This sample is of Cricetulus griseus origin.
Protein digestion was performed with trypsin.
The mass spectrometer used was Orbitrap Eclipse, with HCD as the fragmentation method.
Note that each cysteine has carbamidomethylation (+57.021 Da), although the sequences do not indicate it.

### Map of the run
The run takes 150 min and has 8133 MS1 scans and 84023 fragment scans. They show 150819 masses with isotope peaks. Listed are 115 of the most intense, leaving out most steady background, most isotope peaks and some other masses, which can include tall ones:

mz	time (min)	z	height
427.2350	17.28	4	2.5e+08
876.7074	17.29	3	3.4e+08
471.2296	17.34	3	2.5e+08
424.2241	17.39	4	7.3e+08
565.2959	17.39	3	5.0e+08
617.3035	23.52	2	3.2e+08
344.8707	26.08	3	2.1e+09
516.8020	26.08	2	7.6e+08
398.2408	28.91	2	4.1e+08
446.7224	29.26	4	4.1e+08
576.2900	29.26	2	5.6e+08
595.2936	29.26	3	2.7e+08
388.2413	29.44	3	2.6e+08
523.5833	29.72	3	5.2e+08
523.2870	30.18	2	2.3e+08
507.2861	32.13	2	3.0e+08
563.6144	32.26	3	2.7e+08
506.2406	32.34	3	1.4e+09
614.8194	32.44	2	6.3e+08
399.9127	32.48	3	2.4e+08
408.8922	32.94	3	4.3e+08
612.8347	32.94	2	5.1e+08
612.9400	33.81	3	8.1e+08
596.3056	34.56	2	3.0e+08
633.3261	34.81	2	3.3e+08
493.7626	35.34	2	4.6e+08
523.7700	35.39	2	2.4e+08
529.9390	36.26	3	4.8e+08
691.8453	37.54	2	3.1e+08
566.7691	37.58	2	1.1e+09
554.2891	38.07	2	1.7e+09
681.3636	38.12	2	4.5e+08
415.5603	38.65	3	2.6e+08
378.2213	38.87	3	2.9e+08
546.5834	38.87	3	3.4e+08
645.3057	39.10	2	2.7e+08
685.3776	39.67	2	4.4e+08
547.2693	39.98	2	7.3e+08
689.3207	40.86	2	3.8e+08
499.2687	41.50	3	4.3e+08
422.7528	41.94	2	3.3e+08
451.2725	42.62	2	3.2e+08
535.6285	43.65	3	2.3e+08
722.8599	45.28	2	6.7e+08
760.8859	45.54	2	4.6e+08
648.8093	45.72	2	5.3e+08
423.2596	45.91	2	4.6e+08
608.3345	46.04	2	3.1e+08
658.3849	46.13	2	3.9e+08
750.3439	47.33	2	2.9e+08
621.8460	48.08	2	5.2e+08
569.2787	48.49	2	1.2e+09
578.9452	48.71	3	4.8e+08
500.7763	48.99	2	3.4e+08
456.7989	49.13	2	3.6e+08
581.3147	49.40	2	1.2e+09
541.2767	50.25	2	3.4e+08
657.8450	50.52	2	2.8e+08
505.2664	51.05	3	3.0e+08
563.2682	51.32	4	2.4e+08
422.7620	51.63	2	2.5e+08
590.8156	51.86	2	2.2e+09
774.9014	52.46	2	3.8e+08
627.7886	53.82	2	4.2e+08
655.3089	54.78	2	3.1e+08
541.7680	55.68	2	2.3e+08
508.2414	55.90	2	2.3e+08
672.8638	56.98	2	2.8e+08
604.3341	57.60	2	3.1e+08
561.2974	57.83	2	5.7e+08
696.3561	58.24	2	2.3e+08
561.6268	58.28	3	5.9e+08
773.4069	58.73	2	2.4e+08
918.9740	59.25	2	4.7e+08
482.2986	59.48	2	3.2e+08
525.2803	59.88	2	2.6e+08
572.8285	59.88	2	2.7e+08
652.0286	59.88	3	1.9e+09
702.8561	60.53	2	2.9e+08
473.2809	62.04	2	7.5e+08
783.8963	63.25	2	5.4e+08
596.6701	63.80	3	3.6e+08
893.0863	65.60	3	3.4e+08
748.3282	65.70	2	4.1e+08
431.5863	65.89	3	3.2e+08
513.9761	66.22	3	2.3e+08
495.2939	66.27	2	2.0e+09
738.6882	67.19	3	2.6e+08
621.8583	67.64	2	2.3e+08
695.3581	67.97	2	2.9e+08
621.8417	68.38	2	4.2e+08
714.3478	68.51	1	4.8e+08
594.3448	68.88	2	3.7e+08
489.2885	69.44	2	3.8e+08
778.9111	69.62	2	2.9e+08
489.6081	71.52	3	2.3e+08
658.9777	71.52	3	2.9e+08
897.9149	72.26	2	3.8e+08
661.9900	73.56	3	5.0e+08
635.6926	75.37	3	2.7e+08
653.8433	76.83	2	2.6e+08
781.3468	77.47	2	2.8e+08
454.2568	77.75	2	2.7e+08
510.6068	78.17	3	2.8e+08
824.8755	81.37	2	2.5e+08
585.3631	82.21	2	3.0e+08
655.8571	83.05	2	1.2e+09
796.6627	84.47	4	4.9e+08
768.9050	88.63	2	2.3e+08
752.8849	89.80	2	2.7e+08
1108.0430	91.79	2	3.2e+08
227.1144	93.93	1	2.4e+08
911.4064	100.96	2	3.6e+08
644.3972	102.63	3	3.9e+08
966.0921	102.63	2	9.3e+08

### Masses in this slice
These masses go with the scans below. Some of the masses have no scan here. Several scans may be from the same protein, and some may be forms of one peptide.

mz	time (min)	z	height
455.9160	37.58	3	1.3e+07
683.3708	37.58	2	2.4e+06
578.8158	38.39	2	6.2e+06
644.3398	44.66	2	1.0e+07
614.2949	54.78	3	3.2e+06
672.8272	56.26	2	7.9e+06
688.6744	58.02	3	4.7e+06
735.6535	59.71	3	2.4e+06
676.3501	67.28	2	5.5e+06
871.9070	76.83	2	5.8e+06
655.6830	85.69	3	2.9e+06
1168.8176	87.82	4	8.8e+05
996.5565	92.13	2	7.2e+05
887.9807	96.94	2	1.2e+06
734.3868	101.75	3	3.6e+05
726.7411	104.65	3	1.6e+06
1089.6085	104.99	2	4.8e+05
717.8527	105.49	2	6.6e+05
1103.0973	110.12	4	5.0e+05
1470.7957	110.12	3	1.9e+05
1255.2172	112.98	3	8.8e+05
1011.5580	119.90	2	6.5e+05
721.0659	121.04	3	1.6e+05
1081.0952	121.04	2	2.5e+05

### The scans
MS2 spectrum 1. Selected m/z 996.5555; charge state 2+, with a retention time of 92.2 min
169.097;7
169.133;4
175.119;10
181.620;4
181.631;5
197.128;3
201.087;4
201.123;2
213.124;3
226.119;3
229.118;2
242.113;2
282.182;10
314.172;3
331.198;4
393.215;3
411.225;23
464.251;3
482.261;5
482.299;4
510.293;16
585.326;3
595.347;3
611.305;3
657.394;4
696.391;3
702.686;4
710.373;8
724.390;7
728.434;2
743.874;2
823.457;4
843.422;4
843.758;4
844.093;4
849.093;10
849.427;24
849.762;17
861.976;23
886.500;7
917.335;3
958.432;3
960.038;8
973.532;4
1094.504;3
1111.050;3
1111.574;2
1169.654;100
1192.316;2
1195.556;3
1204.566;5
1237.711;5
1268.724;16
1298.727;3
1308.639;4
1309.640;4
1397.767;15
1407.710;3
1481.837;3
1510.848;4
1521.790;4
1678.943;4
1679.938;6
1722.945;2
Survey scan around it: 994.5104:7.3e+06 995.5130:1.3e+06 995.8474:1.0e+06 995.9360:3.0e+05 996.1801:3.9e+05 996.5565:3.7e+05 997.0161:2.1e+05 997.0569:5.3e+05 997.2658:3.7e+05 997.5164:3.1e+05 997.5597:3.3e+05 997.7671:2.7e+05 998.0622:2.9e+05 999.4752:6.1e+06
Peptide: EALPALEVPVSPVTTAEIR
Confidence: 99%
Other candidates: none
From: Twinkle mtDNA helicase (I79_023898, G3IJ66)
Explained peaks:
169.097  int. PA
169.133  int. VP-CO
175.119  y1
197.128  int. VP
201.087  b2
201.123  int. VT
229.118  int. EV
282.182  int. ALP
314.172  b3
393.215  b4-H2O
411.225  b4
464.251  b5-H2O
482.261  b5
510.293  int. PALEV
585.326  y11^2+
595.347  b6
696.391  a7
724.390  b7
823.457  b8
886.500  y8
973.532  y9
1169.654  y11
1268.724  y12
1397.767  y13
1510.848  y14
1678.943  y16
1679.938  y16 isotope
Another precursor seems to contribute: FVPREEGPYEVEVTYDGVPVPGSPFPLEAVAPTKPSK, charge 4, m/z 997.01; its peaks: y3 331.198, y6 657.394, y7 728.434, b10 1204.566, y12 1237.711, y14 1481.837, y17 1722.945

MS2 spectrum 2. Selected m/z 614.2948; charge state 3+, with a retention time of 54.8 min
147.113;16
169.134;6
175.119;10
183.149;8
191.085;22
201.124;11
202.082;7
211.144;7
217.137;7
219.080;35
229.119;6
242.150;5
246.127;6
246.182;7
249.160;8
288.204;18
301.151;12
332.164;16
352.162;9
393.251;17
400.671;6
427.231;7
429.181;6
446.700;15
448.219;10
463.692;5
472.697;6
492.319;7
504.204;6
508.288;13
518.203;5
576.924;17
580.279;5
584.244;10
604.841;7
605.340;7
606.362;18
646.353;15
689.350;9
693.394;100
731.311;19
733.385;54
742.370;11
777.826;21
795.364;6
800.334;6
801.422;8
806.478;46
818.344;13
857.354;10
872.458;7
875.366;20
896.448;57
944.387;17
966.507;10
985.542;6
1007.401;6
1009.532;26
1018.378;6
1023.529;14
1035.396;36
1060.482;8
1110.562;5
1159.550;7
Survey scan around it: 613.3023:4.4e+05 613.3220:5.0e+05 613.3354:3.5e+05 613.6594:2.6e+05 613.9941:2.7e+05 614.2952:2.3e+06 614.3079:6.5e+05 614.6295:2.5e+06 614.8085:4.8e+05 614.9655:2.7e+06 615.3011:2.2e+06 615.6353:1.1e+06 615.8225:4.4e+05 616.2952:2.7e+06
Peptide: SGTSHNFSGCISNVFVK
Confidence: 99%
Other candidates: none
From: Laminin subunit alpha-5 (Lama5, G3HGW6)
Explained peaks:
147.113  y1
201.124  int. IS
202.082  int. SN
246.182  y2
301.151  int. SNV
393.251  y3
400.671  b8-H2O^2+
429.181  b9-H2O^2+
448.219  int. SNVF
492.319  y4
518.203  b10^2+
584.244  b6
606.362  y5
693.394  y6
731.311  b7
800.334  b8-H2O
806.478  y7
818.344  b8
857.354  b9-H2O
875.366  b9
966.507  y8
1007.401  a10
1018.378  b10-NH3
1023.529  y9
1035.396  b10
1110.562  y10

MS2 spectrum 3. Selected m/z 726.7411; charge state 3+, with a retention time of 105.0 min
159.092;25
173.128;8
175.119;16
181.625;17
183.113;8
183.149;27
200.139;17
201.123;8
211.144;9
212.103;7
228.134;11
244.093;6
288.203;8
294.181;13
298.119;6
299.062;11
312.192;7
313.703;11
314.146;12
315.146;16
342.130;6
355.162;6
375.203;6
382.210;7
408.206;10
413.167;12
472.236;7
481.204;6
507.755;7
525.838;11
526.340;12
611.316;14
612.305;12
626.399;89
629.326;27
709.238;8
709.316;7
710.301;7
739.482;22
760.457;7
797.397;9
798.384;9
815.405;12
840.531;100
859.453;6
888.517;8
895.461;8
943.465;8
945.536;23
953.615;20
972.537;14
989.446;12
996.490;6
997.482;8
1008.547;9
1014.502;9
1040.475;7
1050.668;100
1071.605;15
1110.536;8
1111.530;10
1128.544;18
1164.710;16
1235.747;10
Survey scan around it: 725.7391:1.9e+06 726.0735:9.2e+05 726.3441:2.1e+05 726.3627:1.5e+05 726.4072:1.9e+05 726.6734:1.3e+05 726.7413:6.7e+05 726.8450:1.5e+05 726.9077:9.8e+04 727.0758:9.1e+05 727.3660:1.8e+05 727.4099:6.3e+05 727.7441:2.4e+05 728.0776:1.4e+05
Peptide: QVGSSGLWQANPITLPLLQR
Confidence: 99%
Other candidates: none
From: Laminin subunit alpha-5 (Lama5, G3HGW6)
Explained peaks:
159.092  immonium W
175.119  y1
183.149  int. PI-CO
200.139  a2
211.144  int. PI
212.103  int. NP
228.134  b2
294.181  int. PIT-H2O
312.192  int. PIT
313.703  y5^2+
315.146  int. WQ
355.162  b4-NH3
525.838  y9^2+
526.340  y9^2+ isotope
611.316  b7-H2O
612.305  b7-NH3
626.399  y5
629.326  b7
739.482  y6
797.397  b8-H2O
798.384  b8-NH3
815.405  b8
840.531  y7
943.465  b9
953.615  y8
996.490  b10-H2O
997.482  b10-NH3
1014.502  b10
1050.668  y9
1110.536  b11-H2O
1111.530  b11-H2O isotope
1128.544  b11
1164.710  y10
1235.747  y11
Another precursor seems to contribute: NAQVAQSPVLLLGGAASTLLQK, charge 3, m/z 727.09; its peaks: b3 314.146, y7 760.457, y9 888.517, b9 895.461, y10 945.536, b10 1008.547

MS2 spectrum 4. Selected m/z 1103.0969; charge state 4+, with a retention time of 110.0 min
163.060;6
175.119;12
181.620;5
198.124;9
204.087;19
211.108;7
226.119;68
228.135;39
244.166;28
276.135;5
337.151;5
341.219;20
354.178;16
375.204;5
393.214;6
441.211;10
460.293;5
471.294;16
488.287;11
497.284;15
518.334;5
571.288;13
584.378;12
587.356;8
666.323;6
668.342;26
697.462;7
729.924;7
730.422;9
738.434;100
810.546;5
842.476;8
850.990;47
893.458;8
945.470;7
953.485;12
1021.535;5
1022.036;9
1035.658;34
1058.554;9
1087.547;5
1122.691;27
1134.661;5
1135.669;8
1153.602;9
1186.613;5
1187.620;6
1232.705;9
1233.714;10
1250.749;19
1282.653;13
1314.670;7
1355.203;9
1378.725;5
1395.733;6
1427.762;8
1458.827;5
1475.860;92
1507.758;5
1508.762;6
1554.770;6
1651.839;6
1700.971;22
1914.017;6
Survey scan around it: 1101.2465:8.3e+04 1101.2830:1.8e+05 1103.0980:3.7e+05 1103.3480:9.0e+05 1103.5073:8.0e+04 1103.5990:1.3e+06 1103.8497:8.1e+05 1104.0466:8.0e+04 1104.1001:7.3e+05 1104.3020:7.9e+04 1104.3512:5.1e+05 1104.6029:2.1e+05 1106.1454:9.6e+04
Peptide: VQLFVDDQLQQIESLREPPPTFQPQPQQSPQLLLGGLPK
Confidence: 99%
Other candidates: none
From: Laminin subunit alpha-5 (Lama5, G3HGW6)
Explained peaks:
198.124  int. QP-CO
211.108  b2-NH3
226.119  int. QP
228.135  b2
244.166  y2
276.135  int. FQ
341.219  b3
354.178  int. QPQ
393.214  int. PPPT
441.211  int. PQQS
460.293  a4
471.294  y5
488.287  b4
518.334  y10^2+
571.288  int. PPTFQ
584.378  y6
587.356  b5
666.323  int. PQPQQS
668.342  int. PPPTFQ
697.462  y7
729.924  y14-NH3^2+
730.422  y14-NH3^2+ isotope
738.434  y14^2+
810.546  y8
842.476  y16-NH3^2+
850.990  y16^2+
945.470  b8
1021.535  b17^2+
1022.036  b17^2+ isotope
1035.658  y10
1058.554  b9
1122.691  y11
1186.613  b10
1187.620  b10 isotope
1233.714  y12-NH3
1250.749  y12
1282.653  b22-NH3^2+
1314.670  b11
1355.203  b23^2+
1427.762  b12
1458.827  y14-NH3
1475.860  y14
1507.758  b26-NH3^2+
1700.971  y16

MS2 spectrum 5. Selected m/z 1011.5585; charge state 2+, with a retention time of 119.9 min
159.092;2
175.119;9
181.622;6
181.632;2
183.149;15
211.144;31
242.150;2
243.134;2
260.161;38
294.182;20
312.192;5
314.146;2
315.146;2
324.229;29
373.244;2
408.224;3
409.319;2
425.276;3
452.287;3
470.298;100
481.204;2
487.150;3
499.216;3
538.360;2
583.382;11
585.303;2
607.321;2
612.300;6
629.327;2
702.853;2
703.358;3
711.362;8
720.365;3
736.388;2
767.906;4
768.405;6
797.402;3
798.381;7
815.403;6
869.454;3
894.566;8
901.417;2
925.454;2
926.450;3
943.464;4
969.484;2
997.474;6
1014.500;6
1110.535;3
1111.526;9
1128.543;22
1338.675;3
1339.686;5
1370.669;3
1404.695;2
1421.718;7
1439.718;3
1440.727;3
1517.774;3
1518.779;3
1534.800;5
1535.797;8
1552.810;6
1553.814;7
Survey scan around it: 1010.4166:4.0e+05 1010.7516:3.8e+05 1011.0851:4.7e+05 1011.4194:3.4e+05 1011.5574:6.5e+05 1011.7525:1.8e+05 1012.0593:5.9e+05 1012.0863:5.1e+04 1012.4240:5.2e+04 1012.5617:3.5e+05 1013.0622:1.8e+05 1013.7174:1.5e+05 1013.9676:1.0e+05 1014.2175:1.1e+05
Against scan 3, the neutral mass is about 156.10 Da lighter. The peaks in common include scan 3's b7, b8, b9, b10 and b11. Moved by the same mass: scan 3's y5 to 470.298 (y4 here), y6 to 583.382 (y5 here), y9 to 894.566 (y8 here).
Peptide: QVGSSGLWQANPITLPLLQ
Confidence: 99%
Other candidates: none
From: Laminin subunit alpha-5 (Lama5, G3HGW6)
Explained peaks:
159.092  immonium W
183.149  int. PI-CO
211.144  int. PI
242.150  y2-H2O
243.134  y2-NH3
260.161  y2
294.182  int. PIT-H2O
312.192  int. PIT
314.146  int. QAN
315.146  int. WQ
324.229  int. LPL
373.244  y3
425.276  int. PITL
452.287  y4-H2O
470.298  y4
499.216  b6-NH3
583.382  y5
612.300  b7-NH3
629.327  b7
797.402  b8-H2O
798.381  b8-NH3
815.403  b8
894.566  y8
925.454  b9-H2O
943.464  b9
997.474  b10-NH3
1014.500  b10
1110.535  b11-H2O
1111.526  b11-NH3
1128.543  b11
1338.675  b13
1339.686  b13 isotope
1421.718  b14-H2O
1439.718  b14
1440.727  b14 isotope
1534.800  b15-H2O
1535.797  b15-NH3
1552.810  b15
1553.814  b15 isotope

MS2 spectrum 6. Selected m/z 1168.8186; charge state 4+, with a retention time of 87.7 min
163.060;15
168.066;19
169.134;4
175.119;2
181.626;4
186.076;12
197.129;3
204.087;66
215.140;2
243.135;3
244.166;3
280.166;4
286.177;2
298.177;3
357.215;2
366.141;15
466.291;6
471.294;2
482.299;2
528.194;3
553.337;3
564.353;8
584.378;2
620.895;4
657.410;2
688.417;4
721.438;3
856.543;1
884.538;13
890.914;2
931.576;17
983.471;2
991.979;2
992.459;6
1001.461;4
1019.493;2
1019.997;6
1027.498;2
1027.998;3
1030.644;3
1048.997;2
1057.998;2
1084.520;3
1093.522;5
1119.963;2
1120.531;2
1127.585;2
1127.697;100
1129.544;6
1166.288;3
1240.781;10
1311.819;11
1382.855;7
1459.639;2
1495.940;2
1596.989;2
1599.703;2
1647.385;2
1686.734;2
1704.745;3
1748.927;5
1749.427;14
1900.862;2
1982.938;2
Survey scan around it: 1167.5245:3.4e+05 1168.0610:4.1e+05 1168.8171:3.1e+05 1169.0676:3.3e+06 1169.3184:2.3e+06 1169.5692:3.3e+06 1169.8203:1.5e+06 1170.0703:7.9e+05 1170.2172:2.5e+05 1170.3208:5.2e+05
Peptide: LEVDTQSN(HexNAc2Hex6)HTMGTSPVTLAAIPVPLHLGGLPK
Confidence: 90%
Other candidates: none
From: Laminin subunit alpha-5 (Lama5, G3HGW6)
Explained peaks:
168.066  oxonium HexNAc-2H2O
169.134  int. PV-CO
186.076  oxonium HexNAc-H2O
197.129  int. PV
204.087  oxonium HexNAc
215.140  a2
243.135  b2
244.166  y2
280.166  int. PVT-H2O
286.177  int. TLA
298.177  int. PVT
357.215  int. TLAA
366.141  oxonium HexHexNAc
466.291  y9^2+
471.294  y5
482.299  int. PVTLA
528.194  oxonium Hex2HexNAc
553.337  int. PVTLAA
564.353  y11^2+
584.378  y6
620.895  y12^2+
657.410  int. PVPLHL
721.438  y7
890.914  b17-H2O^2+
931.576  y9
983.471  b19-NH3^2+
991.979  b19^2+
1027.498  b20^2+
1027.998  b20^2+ isotope
1030.644  y10
1127.697  y11
1166.288  Y1^3+
1240.781  y12
1311.819  y13
1382.855  y14
1495.940  y15
1596.989  y16
1647.385  Y0^2+
1748.927  Y1^2+
1749.427  Y1^2+ isotope
1982.938  b19

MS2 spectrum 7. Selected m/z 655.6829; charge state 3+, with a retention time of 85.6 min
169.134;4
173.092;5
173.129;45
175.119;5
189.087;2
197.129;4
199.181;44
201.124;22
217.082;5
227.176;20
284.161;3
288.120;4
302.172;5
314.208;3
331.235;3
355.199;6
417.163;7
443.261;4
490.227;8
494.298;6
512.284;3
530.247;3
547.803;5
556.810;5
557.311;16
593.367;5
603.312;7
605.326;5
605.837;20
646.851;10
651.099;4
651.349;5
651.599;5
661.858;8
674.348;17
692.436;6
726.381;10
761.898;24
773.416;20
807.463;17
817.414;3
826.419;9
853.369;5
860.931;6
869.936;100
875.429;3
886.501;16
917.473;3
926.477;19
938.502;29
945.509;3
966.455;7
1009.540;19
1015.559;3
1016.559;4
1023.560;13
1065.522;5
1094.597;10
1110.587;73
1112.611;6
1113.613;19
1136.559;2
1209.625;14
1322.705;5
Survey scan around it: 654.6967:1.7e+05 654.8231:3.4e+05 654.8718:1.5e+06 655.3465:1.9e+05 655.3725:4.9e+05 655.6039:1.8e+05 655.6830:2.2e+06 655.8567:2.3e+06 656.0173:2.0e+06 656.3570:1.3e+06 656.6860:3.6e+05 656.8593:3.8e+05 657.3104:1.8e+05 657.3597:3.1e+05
Peptide: ILSEAEIDAHLVALAERD
Confidence: 99%
Other candidates: none
From: Proteasome subunit alpha type (H671_5g14943, A0A061I019)
Explained peaks:
189.087  int. SE-CO
199.181  a2
217.082  int. SE
227.176  b2
288.120  int. SEA
314.208  b3
417.163  int. SEAE
490.227  y4
512.284  y9^2+
547.803  y10^2+
603.312  y5
661.858  y12^2+
674.348  y6
726.381  y13^2+
761.898  y14^2+
773.416  y7
817.414  y15-H2O^2+
826.419  y15^2+
860.931  y16-H2O^2+
869.936  y16^2+
886.501  y8
917.473  y17-H2O^2+
926.477  y17^2+
1023.560  y9
1094.597  y10
1209.625  y11
1322.705  y12
Another precursor seems to contribute: TVTAMDVVYALK, charge 2, m/z 655.86; its peaks: b2 201.124, b3 302.172, y3 331.235, y4 494.298, y5 593.367, y6 692.436, y7 807.463, y8 938.502, y9 1009.540, y10 1110.587

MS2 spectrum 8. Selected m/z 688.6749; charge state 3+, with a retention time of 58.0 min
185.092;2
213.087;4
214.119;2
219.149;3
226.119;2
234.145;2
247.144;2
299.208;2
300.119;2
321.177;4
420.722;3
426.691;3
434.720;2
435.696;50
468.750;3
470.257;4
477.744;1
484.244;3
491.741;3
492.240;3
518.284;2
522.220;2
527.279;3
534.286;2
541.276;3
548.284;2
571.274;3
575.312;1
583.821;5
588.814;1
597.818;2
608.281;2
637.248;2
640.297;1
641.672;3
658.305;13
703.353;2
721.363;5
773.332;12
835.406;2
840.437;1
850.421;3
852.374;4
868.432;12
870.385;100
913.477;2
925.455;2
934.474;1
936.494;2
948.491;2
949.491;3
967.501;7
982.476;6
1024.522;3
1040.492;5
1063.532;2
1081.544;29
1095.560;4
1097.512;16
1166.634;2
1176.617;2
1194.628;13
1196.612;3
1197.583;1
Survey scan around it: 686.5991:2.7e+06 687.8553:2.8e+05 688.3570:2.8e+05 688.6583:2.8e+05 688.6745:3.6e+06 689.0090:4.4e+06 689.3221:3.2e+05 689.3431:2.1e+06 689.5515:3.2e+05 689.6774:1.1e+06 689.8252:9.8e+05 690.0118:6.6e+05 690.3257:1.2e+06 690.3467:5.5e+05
Peptide: GPQSHTLFVGGLPDSSYSSK
Confidence: 99%
Other candidates: none
From: Laminin subunit alpha-5 (Lama5, G3HGW6)
Explained peaks:
185.092  int. PD-CO
213.087  int. PD
214.119  int. VGG
219.149  int. FV-CO
226.119  int. PQ
234.145  y2
247.144  int. FV
300.119  int. PDS
321.177  y3
426.691  y8-H2O^2+
434.720  b8^2+
435.696  y8^2+
484.244  y4
492.240  y9^2+
541.276  b11^2+
571.274  y5
588.814  b12-H2O^2+
597.818  b12^2+
608.281  b6
637.248  int. PDSSYS
640.297  y6-H2O
658.305  y6
703.353  b7-H2O
721.363  b7
773.332  y7
840.437  a8
850.421  b8-H2O
852.374  y8-H2O
868.432  b8
870.385  y8
949.491  b9-H2O
967.501  b9
1024.522  b10
1040.492  y10
1063.532  b11-H2O
1081.544  b11
1097.512  y11
1166.634  a12
1176.617  b12-H2O
1194.628  b12

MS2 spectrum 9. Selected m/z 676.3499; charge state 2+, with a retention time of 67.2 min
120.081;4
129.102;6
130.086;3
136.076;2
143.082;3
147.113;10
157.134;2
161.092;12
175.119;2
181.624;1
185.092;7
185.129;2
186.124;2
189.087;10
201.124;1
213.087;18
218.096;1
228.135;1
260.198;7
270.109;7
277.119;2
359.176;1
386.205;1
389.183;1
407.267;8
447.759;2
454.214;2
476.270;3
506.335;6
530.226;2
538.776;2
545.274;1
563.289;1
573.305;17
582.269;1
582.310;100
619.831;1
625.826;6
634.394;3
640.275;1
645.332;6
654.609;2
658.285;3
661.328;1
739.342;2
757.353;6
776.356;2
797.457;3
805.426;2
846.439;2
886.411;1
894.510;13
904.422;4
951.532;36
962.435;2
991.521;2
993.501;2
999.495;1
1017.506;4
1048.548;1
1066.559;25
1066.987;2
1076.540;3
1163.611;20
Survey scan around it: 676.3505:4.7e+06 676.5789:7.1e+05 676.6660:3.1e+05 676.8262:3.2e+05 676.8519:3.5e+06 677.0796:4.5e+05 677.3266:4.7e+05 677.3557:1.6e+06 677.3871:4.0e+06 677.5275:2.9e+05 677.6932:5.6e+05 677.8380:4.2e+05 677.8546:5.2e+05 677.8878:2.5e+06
Peptide: TSPDGPYQVFLK
Confidence: 99%
Other candidates: none
From: Laminin subunit alpha-5 (Lama5, G3HGW6)
Explained peaks:
120.081  immonium F
129.102  y1-H2O
130.086  y1-NH3
136.076  immonium Y
147.113  y1
161.092  a2
185.092  int. SP
189.087  b2
213.087  int. PD
228.135  int. QV
260.198  y2
270.109  int. PDG
389.183  int. PYQ
407.267  y3
447.759  y7^2+
476.270  y8^2+
506.335  y4
530.226  int. PDGPY
573.305  y10-H2O^2+
582.310  y10^2+
625.826  y11^2+
634.394  y5
658.285  int. PDGPYQ
797.457  y6
894.510  y7
951.532  y8
1048.548  y9-H2O
1066.559  y9
1163.611  y10

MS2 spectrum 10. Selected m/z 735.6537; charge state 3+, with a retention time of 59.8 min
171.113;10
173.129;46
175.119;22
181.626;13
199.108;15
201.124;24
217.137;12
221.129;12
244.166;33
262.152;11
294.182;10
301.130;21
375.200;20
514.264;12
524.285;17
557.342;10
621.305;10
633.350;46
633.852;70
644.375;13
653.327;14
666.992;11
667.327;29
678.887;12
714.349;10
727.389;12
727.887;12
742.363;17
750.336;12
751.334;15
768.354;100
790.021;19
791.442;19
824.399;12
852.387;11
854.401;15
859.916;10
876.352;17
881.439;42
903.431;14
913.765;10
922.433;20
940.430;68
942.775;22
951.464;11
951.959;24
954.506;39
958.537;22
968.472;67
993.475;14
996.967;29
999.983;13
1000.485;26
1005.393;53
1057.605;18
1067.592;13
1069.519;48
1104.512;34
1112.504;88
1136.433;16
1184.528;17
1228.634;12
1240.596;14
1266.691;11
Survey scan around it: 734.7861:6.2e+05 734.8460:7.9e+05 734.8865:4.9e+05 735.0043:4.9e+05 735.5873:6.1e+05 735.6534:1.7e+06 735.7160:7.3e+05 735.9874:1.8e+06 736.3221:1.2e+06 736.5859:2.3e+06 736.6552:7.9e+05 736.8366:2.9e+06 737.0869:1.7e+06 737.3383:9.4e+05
Peptide: unidentified
Several fragments fit a peptide of similar m/z: LSLEGDHSTPPSAYGSVKPYTNFDAER, charge 4, m/z 735.35; its peaks: y1 175.119, b2 201.124, y3 375.200, y6 751.334, y7 852.387, y9 1112.504, y10 1240.596

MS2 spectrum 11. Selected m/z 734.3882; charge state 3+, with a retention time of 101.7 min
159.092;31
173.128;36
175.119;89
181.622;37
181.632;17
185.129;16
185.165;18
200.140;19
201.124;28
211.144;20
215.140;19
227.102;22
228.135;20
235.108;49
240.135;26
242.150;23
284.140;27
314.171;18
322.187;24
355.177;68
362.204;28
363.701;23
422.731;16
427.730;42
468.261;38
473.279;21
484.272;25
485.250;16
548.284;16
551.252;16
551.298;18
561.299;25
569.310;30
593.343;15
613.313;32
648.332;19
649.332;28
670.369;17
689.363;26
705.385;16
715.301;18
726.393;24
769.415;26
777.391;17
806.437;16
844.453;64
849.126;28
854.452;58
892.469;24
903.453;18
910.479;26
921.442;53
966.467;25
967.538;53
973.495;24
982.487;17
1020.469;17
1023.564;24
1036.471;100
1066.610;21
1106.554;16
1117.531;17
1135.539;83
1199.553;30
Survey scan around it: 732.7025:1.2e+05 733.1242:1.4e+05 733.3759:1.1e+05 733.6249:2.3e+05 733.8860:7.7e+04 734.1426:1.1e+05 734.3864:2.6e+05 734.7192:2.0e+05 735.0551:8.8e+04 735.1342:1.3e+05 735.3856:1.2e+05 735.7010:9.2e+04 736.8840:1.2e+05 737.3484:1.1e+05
Peptide: WGLQQIQLVVDGSQTWSQK
Confidence: 99%
Other candidates: none
From: Laminin subunit alpha-5 (Lama5, G3HGW6)
Explained peaks:
159.092  immonium W
314.171  int. VVD
362.204  y3
485.250  b4
548.284  y4
613.313  b5
649.332  y5
726.393  b6
777.391  y6
854.452  b7
921.442  y8
967.538  b8
1036.471  y9
1066.610  b9
1117.531  y10-H2O
1135.539  y10

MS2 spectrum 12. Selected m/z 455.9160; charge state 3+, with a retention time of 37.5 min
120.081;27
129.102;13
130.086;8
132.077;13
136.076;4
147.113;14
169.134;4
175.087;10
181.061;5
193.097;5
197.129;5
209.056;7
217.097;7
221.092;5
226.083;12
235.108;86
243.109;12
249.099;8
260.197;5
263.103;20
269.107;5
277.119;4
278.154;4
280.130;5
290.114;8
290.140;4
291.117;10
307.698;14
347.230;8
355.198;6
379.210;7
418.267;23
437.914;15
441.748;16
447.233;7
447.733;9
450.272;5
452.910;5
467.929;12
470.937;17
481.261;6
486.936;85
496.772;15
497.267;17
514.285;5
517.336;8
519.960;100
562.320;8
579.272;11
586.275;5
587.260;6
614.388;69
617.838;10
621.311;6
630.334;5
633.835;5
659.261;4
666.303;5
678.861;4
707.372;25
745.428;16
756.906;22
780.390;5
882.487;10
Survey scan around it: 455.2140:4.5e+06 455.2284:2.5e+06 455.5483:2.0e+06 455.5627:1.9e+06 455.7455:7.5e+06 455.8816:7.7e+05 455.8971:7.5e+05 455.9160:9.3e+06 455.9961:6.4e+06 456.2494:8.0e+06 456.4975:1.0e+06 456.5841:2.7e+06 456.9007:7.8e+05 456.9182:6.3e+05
Peptide: NQLQHMPVASIK
Confidence: 99%
Other candidates: none
From: Replication protein A 32 kDa subunit (Rpa2, A0A8C2LPI9)
Explained peaks:
129.102  y1-H2O
130.086  y1-NH3
147.113  y1
226.083  b2-NH3
243.109  b2
260.197  y2
307.698  y6^2+
347.230  y3
355.198  int. PVAS
379.210  int. LQH
418.267  y4
441.748  y8^2+
496.772  y9-H2O^2+
497.267  y9-NH3^2+
517.336  y5
562.320  y10^2+
614.388  y6
617.838  y11-NH3^2+
621.311  b5
745.428  y7
882.487  y8

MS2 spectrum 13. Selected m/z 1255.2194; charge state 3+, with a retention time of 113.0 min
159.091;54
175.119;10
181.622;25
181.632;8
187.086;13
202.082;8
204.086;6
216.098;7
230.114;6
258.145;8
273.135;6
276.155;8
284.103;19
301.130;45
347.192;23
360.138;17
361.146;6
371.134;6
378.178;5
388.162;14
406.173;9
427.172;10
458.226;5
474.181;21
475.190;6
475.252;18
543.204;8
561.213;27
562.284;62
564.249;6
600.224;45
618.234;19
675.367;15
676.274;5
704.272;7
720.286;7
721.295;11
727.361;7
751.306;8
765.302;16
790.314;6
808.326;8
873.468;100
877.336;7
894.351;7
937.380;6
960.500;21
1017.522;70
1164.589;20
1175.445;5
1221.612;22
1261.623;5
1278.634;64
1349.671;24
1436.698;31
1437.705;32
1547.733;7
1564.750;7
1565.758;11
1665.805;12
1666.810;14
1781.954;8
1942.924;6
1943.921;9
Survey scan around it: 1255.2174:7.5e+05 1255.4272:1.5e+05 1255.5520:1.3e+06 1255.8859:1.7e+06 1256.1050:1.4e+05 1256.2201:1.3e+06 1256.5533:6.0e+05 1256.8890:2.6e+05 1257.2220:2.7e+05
Peptide: (ac)-MWNSGFESFGGGSSYGGAGGYTQSAGGFGSPTLSQAEK
Confidence: 99%
Other candidates: none
From: Replication protein A 32 kDa subunit (Rpa2, A0A8C2LPI9)
Explained peaks:
159.091  immonium W
202.082  int. NS
216.098  int. QS
230.114  int. TQ
258.145  y2-H2O
273.135  y5-NH3^2+
276.155  y2
301.130  int. WN
347.192  y3
360.138  b2
388.162  int. WNS
406.173  int. NSGF
458.226  y4-NH3
474.181  b3
475.252  y4
543.204  b4-H2O
561.213  b4
562.284  y5
600.224  b5-H2O
618.234  b5
675.367  y6
765.302  b6
873.468  y8
894.351  b7
960.500  y9
1017.522  y10
1164.589  y11
1221.612  y12
1278.634  y13
1349.671  y14
1436.698  y15
1437.705  y15 isotope
1547.733  y16-NH3
1564.750  y16
1565.758  y16 isotope
1665.805  y17
1666.810  y17 isotope
1942.924  y20
1943.921  y20 isotope

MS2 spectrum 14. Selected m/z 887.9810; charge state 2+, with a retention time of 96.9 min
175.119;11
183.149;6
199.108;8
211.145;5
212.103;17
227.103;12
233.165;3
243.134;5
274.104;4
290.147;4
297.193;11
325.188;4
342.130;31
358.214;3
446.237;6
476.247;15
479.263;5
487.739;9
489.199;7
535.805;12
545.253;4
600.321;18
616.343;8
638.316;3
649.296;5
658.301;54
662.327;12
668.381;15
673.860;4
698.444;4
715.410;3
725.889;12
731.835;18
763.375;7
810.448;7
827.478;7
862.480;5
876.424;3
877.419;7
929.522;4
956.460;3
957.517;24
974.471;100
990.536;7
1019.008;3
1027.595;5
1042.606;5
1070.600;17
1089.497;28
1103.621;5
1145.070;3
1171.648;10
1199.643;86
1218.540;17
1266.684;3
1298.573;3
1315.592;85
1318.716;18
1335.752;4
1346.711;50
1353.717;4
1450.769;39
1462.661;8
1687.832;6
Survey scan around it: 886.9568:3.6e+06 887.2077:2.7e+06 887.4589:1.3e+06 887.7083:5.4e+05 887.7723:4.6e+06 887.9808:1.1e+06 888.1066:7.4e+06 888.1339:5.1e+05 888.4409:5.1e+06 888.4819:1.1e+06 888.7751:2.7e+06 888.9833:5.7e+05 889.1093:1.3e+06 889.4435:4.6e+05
Peptide: GGPLPSYLQFVGISPSR
Confidence: 90%
Other candidates: none
From: Laminin subunit alpha-5 (Lama5, G3HGW6)
Explained peaks:
175.119  y1
212.103  b3
297.193  a4
325.188  b4
446.237  y4
616.343  y6
715.410  y7
725.889  y13^2+
862.480  y8
990.536  y9
1103.621  y10
1266.684  y11
1353.717  y12
1450.769  y13

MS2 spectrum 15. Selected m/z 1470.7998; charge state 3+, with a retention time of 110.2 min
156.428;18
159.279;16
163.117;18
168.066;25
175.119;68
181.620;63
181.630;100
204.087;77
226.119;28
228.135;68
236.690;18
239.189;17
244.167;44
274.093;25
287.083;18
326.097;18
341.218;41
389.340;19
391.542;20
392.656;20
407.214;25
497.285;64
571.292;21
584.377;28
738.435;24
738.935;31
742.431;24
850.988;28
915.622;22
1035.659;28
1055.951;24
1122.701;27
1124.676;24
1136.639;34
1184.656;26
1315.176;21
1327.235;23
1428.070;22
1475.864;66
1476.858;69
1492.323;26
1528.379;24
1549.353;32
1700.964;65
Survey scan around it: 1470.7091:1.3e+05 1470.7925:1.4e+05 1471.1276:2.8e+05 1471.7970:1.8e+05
Peptide: VQLFVDDQLQQIESLREPPPTFQPQPQQSPQLLLGGLPK selected as M+1
Confidence: 85%
Other candidates: none
From: Laminin subunit alpha-5 (Lama5, G3HGW6)
Explained peaks:
228.135  b2
244.167  y2
341.218  b3
571.292  int. PPTFQ
584.377  y6
738.435  y14^2+
738.935  y14^2+ isotope
850.988  y16^2+
1035.659  y10
1122.701  y11
1184.656  y22^2+
1327.235  y24^2+
1475.864  y14
1476.858  y14 isotope
1700.964  y16

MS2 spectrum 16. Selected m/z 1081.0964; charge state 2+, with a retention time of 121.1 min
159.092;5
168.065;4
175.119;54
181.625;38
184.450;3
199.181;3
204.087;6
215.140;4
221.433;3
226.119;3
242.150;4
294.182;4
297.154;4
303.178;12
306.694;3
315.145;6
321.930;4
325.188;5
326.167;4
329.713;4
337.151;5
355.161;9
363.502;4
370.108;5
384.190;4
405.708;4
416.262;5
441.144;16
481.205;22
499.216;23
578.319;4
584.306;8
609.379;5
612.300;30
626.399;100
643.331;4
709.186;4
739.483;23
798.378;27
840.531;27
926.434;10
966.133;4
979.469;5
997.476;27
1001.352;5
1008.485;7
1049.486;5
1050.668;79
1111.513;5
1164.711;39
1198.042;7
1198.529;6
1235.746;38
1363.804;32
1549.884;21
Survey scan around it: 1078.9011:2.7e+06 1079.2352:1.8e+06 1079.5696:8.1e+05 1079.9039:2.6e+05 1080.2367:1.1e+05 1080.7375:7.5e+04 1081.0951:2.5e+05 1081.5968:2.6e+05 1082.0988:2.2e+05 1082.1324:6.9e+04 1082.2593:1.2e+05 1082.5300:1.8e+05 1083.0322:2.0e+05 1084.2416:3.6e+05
Relative to scan 3, the neutral mass is about 17.02 Da lighter. Shared peaks include that scan's y1, y5, y6, y7, y9, y10 and y11. Shifted by that mass: that scan's b7 to 612.300, b8 to 798.378, b9 to 926.434, b10 to 997.476, b11 to 1111.513.
Peptide: (pyro)-QVGSSGLWQANPITLPLLQR
Confidence: 99%
Other candidates: none
From: Laminin subunit alpha-5 (Lama5, G3HGW6)
Explained peaks:
159.092  immonium W
175.119  y1
215.140  int. IT
242.150  int. LQ
303.178  y2
315.145  int. WQ
325.188  int. NPI
337.151  b4-H2O
355.161  b4
416.262  y3
481.205  b6-H2O
499.216  b6
584.306  a7
612.300  b7
626.399  y5
739.483  y6
798.378  b8
840.531  y7
926.434  b9
979.469  b10-H2O
997.476  b10
1050.668  y9
1111.513  b11
1164.711  y10
1235.746  y11
1363.804  y12
1549.884  y13

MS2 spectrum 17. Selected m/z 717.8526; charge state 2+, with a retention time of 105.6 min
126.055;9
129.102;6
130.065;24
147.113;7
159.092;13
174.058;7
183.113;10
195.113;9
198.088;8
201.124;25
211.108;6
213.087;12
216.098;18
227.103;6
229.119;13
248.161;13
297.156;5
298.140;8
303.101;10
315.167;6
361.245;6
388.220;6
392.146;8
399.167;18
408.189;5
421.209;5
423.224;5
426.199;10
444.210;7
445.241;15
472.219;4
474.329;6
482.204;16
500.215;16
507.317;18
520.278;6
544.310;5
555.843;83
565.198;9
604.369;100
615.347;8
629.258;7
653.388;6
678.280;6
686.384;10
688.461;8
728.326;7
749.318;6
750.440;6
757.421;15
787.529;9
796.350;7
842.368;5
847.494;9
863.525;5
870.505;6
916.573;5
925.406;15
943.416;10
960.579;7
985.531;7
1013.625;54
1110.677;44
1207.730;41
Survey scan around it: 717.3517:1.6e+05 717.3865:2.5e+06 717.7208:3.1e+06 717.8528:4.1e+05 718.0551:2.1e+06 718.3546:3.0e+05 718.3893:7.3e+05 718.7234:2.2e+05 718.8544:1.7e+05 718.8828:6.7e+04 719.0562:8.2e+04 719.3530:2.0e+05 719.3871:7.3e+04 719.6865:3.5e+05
Peptide: (ac)-MEFDLAAAVGPGSK
Confidence: 90%
Other candidates: none
From: Immortalization up-regulated protein-like (LOC113837215, A0A8C2QHI2)
Explained peaks:
129.102  y1-H2O
147.113  y1
174.058  b1
303.101  b2
388.220  y4
445.241  y5
544.310  y6
565.198  b4
615.347  y7
678.280  b5
686.384  y8
749.318  b6
757.421  y9
870.505  y10
985.531  y11
Another precursor seems to contribute: EVSQPDWTPPPEVTLLLTK, charge 3, m/z 717.39; its peaks: b2 229.119, y2 248.161, y3 361.245, b4 444.210, y4 474.329, y6 688.461, y7 787.529, b7 842.368, y8 916.573, b8 943.416, y9 1013.625, y10 1110.677, y11 1207.730

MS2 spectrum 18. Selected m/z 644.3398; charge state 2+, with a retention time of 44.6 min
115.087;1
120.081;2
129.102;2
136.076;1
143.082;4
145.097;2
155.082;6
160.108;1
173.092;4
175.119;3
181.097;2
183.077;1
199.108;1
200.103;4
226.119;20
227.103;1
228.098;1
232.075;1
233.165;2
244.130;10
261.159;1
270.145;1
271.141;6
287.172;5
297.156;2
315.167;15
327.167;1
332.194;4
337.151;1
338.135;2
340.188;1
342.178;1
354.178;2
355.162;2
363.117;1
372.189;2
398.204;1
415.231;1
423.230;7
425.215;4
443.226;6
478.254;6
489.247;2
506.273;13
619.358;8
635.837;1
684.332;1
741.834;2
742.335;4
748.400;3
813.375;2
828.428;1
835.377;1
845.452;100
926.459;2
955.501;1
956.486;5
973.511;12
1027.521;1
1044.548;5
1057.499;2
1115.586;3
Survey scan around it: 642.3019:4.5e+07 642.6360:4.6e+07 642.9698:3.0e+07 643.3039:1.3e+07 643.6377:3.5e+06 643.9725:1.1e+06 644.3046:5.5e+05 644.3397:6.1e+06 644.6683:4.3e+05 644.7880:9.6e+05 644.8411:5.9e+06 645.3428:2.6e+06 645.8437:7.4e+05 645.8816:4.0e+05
Peptide: ATAAQPELPAYR
Confidence: 99%
Other candidates: none
From: Laminin subunit alpha-5 (Lama5, G3HGW6)
Explained peaks:
115.087  int. AA-CO
136.076  immonium Y
143.082  int. AA
145.097  a2
155.082  b2-H2O
173.092  b2
175.119  y1
199.108  int. PE-CO
200.103  int. AQ
226.119  b3-H2O
227.103  int. PE
244.130  b3
271.141  int. AAQ
287.172  a4
297.156  b4-H2O
315.167  b4
337.151  int. QPE-H2O
340.188  int. PEL
355.162  int. QPE
372.189  int. TAAQ
415.231  a5
423.230  y7^2+
425.215  b5-H2O
443.226  b5
478.254  y8-H2O^2+
489.247  y4-NH3
506.273  y4
619.358  y5
748.400  y6
828.428  y7-NH3
845.452  y7
955.501  y8-H2O
956.486  y8-NH3
973.511  y8
1027.521  y9-NH3
1044.548  y9
1115.586  y10

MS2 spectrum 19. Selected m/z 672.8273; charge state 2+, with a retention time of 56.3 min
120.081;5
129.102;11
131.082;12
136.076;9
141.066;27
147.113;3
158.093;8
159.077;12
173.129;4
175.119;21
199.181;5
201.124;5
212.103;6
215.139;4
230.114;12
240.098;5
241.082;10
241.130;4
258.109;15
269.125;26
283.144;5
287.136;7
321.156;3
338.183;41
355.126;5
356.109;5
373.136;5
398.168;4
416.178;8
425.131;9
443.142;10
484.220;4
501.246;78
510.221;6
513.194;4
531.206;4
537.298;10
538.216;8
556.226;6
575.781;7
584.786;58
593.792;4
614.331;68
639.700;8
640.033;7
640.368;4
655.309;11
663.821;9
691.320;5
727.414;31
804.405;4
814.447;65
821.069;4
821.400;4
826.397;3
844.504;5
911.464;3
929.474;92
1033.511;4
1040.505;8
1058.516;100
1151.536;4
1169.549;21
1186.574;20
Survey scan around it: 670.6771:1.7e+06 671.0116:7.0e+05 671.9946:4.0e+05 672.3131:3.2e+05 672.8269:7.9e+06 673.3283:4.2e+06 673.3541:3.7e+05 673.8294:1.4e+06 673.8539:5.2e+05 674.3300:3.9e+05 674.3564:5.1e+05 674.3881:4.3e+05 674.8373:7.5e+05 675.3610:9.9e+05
Peptide: GTQEDSLLYYR
Confidence: 99%
Other candidates: none
From: Laminin subunit alpha-5 (Lama5, G3HGW6)
Explained peaks:
131.082  a2
136.076  immonium Y
141.066  b2-H2O
158.093  y1-NH3
159.077  b2
173.129  int. SL-CO
175.119  y1
201.124  int. SL
212.103  int. TQ-H2O
230.114  int. TQ
240.098  int. QE-H2O
258.109  int. QE
269.125  b3-H2O
287.136  b3
321.156  y2-NH3
338.183  y2
355.126  int. QED-H2O
373.136  int. QED
398.168  b4-H2O
416.178  b4
484.220  y3-NH3
501.246  y3
513.194  b5-H2O
531.206  b5
584.786  y9-H2O^2+
593.792  y9^2+
614.331  y4
663.821  p-H2O^2+
727.414  y5
814.447  y6
826.397  b8-H2O
911.464  y7-H2O
929.474  y7
1040.505  y8-H2O
1058.516  y8
1169.549  y9-NH3
1186.574  y9

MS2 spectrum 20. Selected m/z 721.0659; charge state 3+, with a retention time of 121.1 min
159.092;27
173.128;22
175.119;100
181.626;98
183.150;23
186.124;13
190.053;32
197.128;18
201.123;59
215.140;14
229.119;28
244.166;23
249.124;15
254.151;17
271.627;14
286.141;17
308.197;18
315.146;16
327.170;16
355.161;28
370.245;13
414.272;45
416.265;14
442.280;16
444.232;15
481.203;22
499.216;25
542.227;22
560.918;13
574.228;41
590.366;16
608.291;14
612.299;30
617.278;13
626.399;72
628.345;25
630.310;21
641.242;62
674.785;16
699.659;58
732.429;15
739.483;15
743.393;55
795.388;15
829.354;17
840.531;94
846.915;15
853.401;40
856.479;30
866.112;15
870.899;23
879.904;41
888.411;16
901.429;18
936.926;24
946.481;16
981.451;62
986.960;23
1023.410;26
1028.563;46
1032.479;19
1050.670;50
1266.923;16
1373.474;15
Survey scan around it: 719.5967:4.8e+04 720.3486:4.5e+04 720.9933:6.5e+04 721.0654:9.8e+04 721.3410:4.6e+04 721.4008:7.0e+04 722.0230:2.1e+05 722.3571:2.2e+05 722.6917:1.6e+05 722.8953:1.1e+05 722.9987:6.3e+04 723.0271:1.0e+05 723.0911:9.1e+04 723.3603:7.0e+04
The same neutral mass as scan 16, in a different charge state and at about the same time. Shared peaks include scan 16's b6, b7, y1, y3, y5, y6, y7 and y9.
Peptide: (pyro)-QVGSSGLWQANPITLPLLQR
Confidence: 90%
Other candidates: none
From: Laminin subunit alpha-5 (Lama5, G3HGW6)
Explained peaks:
159.092  immonium W
175.119  y1
355.161  b4
370.245  y6^2+
416.265  y3
481.203  b6-H2O
499.216  b6
612.299  b7
626.399  y5
739.483  y6
840.531  y7
1050.670  y9
Another precursor seems to contribute: DLQEEMNYITAIIEEQPK, charge 3, m/z 722.02; its peaks: b2 229.119, y2 244.166, y5 630.310, y6 743.393, y7 856.479, b8 1023.410, y9 1028.563

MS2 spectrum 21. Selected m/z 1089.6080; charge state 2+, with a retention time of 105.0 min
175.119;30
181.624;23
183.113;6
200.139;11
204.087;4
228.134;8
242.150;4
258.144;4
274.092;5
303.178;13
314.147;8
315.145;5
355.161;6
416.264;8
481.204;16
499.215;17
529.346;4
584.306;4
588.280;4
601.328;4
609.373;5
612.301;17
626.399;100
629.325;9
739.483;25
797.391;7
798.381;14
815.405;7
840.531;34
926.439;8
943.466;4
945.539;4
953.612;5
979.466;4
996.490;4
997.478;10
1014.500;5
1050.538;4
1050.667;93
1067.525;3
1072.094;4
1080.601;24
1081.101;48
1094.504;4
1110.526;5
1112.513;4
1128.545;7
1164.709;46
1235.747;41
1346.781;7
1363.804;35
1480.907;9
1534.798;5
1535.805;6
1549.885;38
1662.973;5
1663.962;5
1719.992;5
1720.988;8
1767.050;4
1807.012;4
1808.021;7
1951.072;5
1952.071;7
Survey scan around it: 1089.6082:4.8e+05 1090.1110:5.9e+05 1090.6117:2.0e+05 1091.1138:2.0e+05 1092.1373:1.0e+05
Same neutral mass as scan 3, at another charge and at about the same time. Recurring here: scan 3's y1, y5, y6, y7, y8, y9, y10 and y11.
Peptide: QVGSSGLWQANPITLPLLQR
Confidence: 99%
Other candidates: none
From: Laminin subunit alpha-5 (Lama5, G3HGW6)
Explained peaks:
175.119  y1
200.139  a2
228.134  b2
242.150  int. LQ
258.144  int. SGL
303.178  y2
314.147  int. QAN
315.145  int. WQ
355.161  b4-NH3
416.264  y3
499.215  b6-NH3
529.346  y4
601.328  a7
609.373  y5-NH3
612.301  b7-NH3
626.399  y5
629.325  b7
739.483  y6
797.391  b8-H2O
798.381  b8-NH3
815.405  b8
840.531  y7
926.439  b9-NH3
943.466  b9
953.612  y8
996.490  b10-H2O
997.478  b10-NH3
1014.500  b10
1050.667  y9
1080.601  p-H2O^2+
1081.101  p-NH3^2+
1110.526  b11-H2O
1128.545  b11
1164.709  y10
1235.747  y11
1346.781  y12-NH3
1363.804  y12
1534.798  b15-H2O
1535.805  b15-H2O isotope
1549.885  y13
1662.973  y14
1719.992  y15
1720.988  y15 isotope
1807.012  y16
1808.021  y16 isotope
1951.072  y18
1952.071  y18 isotope

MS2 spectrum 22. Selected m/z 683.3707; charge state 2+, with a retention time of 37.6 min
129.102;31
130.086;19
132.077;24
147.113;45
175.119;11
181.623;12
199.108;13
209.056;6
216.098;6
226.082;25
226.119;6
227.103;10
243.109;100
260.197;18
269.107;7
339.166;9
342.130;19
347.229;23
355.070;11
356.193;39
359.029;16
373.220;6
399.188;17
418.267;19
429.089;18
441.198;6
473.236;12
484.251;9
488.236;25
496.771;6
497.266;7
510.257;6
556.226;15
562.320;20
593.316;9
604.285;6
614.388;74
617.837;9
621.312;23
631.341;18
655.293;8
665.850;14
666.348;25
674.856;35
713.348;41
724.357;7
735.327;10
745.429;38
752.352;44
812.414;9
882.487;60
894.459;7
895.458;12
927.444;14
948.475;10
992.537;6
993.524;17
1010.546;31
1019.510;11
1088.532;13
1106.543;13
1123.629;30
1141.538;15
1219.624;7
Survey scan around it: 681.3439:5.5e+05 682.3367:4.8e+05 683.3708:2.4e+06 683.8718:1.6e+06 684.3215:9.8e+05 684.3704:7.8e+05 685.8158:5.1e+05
Same neutral mass as scan 12, in a different charge state and at about the same time. The peaks in common include that scan's y1, y2, y3, y4, y6, y7, y8 and y10^2+.
Peptide: NQLQHMPVASIK
Confidence: 99%
Other candidates: none
From: Replication protein A 32 kDa subunit (Rpa2, A0A8C2LPI9)
Explained peaks:
129.102  y1-H2O
130.086  y1-NH3
147.113  y1
226.082  b2-NH3
243.109  b2
260.197  y2
269.107  int. HM
339.166  b3-NH3
347.229  y3
356.193  b3
373.220  y7^2+
418.267  y4
484.251  b4
496.771  y9-H2O^2+
497.266  y9-NH3^2+
510.257  b9^2+
562.320  y10^2+
593.316  a5
604.285  b5-NH3
614.388  y6
617.837  y11-NH3^2+
621.312  b5
674.856  p-NH3^2+
724.357  a6
735.327  b6-NH3
745.429  y7
752.352  b6
882.487  y8
948.475  b8
992.537  y9-H2O
993.524  y9-NH3
1010.546  y9
1019.510  b9
1088.532  b10-H2O
1106.543  b10
1123.629  y10
1219.624  b11

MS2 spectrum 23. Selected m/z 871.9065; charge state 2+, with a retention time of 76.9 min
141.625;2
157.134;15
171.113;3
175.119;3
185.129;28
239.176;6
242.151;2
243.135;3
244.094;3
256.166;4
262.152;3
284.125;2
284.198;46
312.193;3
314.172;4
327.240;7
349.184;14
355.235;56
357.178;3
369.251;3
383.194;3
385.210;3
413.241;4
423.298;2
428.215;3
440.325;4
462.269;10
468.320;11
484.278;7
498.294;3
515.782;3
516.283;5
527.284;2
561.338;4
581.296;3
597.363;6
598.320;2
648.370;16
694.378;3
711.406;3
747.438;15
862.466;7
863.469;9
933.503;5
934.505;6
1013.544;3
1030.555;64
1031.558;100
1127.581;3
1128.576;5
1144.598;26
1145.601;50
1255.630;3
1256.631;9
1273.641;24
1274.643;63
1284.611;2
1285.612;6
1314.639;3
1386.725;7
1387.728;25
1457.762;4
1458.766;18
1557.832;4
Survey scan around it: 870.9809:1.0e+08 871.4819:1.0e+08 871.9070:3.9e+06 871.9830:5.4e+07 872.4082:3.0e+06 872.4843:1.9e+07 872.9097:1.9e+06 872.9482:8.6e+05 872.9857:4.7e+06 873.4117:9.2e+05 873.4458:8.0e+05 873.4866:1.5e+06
Peptide: ANDGAGEFSTWVTYPK
Confidence: 60%
Other candidates: none
From: Laminin subunit alpha-5 (Lama5, G3HGW6), if the peptide is right
Explained peaks:
1128.576  y9
1314.639  y11
Another precursor seems to contribute: AIVAIENPADVSVISSR, charge 2, m/z 870.98; its peaks: y1 175.119, b2 185.129, y2 262.152, b3 284.198, y3 349.184, b4 355.235, y4 462.269, b5 468.320, y5 561.338, b6 597.363, y6 648.370, b7 711.406, y7 747.438, y8 862.466, y9 933.503, y10 1030.555, y11 1144.598, y12 1273.641, y13 1386.725, y14 1457.762

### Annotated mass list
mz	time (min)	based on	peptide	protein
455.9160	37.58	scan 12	NQLQHMPVASIK	Rpa2
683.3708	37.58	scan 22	NQLQHMPVASIK	Rpa2
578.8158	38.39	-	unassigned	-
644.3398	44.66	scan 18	ATAAQPELPAYR	Lama5
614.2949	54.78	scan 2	SGTSHNFSGCISNVFVK	Lama5
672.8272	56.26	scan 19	GTQEDSLLYYR	Lama5
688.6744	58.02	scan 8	GPQSHTLFVGGLPDSSYSSK	Lama5
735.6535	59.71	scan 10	unassigned	-
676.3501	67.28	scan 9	TSPDGPYQVFLK	Lama5
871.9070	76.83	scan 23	ANDGAGEFSTWVTYPK (uncertain)	Lama5, if the peptide is right
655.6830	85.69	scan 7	ILSEAEIDAHLVALAERD	Proteasome subunit alpha type (A0A061I019)
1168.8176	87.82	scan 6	LEVDTQSN(HexNAc2Hex6)HTMGTSPVTLAAIPVPLHLGGLPK	Lama5
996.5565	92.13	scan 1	EALPALEVPVSPVTTAEIR	Twinkle mtDNA helicase (G3IJ66)
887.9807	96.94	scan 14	GGPLPSYLQFVGISPSR	Lama5
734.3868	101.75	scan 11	WGLQQIQLVVDGSQTWSQK	Lama5
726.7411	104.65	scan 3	QVGSSGLWQANPITLPLLQR	Lama5
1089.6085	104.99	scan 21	QVGSSGLWQANPITLPLLQR	Lama5
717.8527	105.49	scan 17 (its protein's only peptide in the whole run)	(ac)-MEFDLAAAVGPGSK	Immortalization up-regulated protein-like (A0A8C2QHI2) (rests on one peptide)
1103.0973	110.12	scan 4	VQLFVDDQLQQIESLREPPPTFQPQPQQSPQLLLGGLPK	Lama5
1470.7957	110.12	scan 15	VQLFVDDQLQQIESLREPPPTFQPQPQQSPQLLLGGLPK selected as M+1	Lama5
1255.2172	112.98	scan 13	(ac)-MWNSGFESFGGGSSYGGAGGYTQSAGGFGSPTLSQAEK	Rpa2
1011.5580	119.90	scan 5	QVGSSGLWQANPITLPLLQ	Lama5
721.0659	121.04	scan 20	(pyro)-QVGSSGLWQANPITLPLLQR	Lama5
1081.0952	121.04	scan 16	(pyro)-QVGSSGLWQANPITLPLLQR	Lama5

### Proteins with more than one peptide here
- Scans 2, 3, 4, 5, 6, 8, 9, 11, 14, 15, 16, 18, 19, 20 and 21: 11 peptides of Laminin subunit alpha-5 (Lama5, G3HGW6). These scans cover residues 3159-3181, 3217-3272, 3341-3357, 3430-3448, 3459-3478, 3616-3659 and 3716-3735 of its 3735 residues. Scan 23 may belong here too.
- Scans 12, 13 and 22: 2 peptides of Replication protein A 32 kDa subunit (Rpa2, A0A8C2LPI9). These scans cover residues 1-38 and 233-244 of its 271 residues.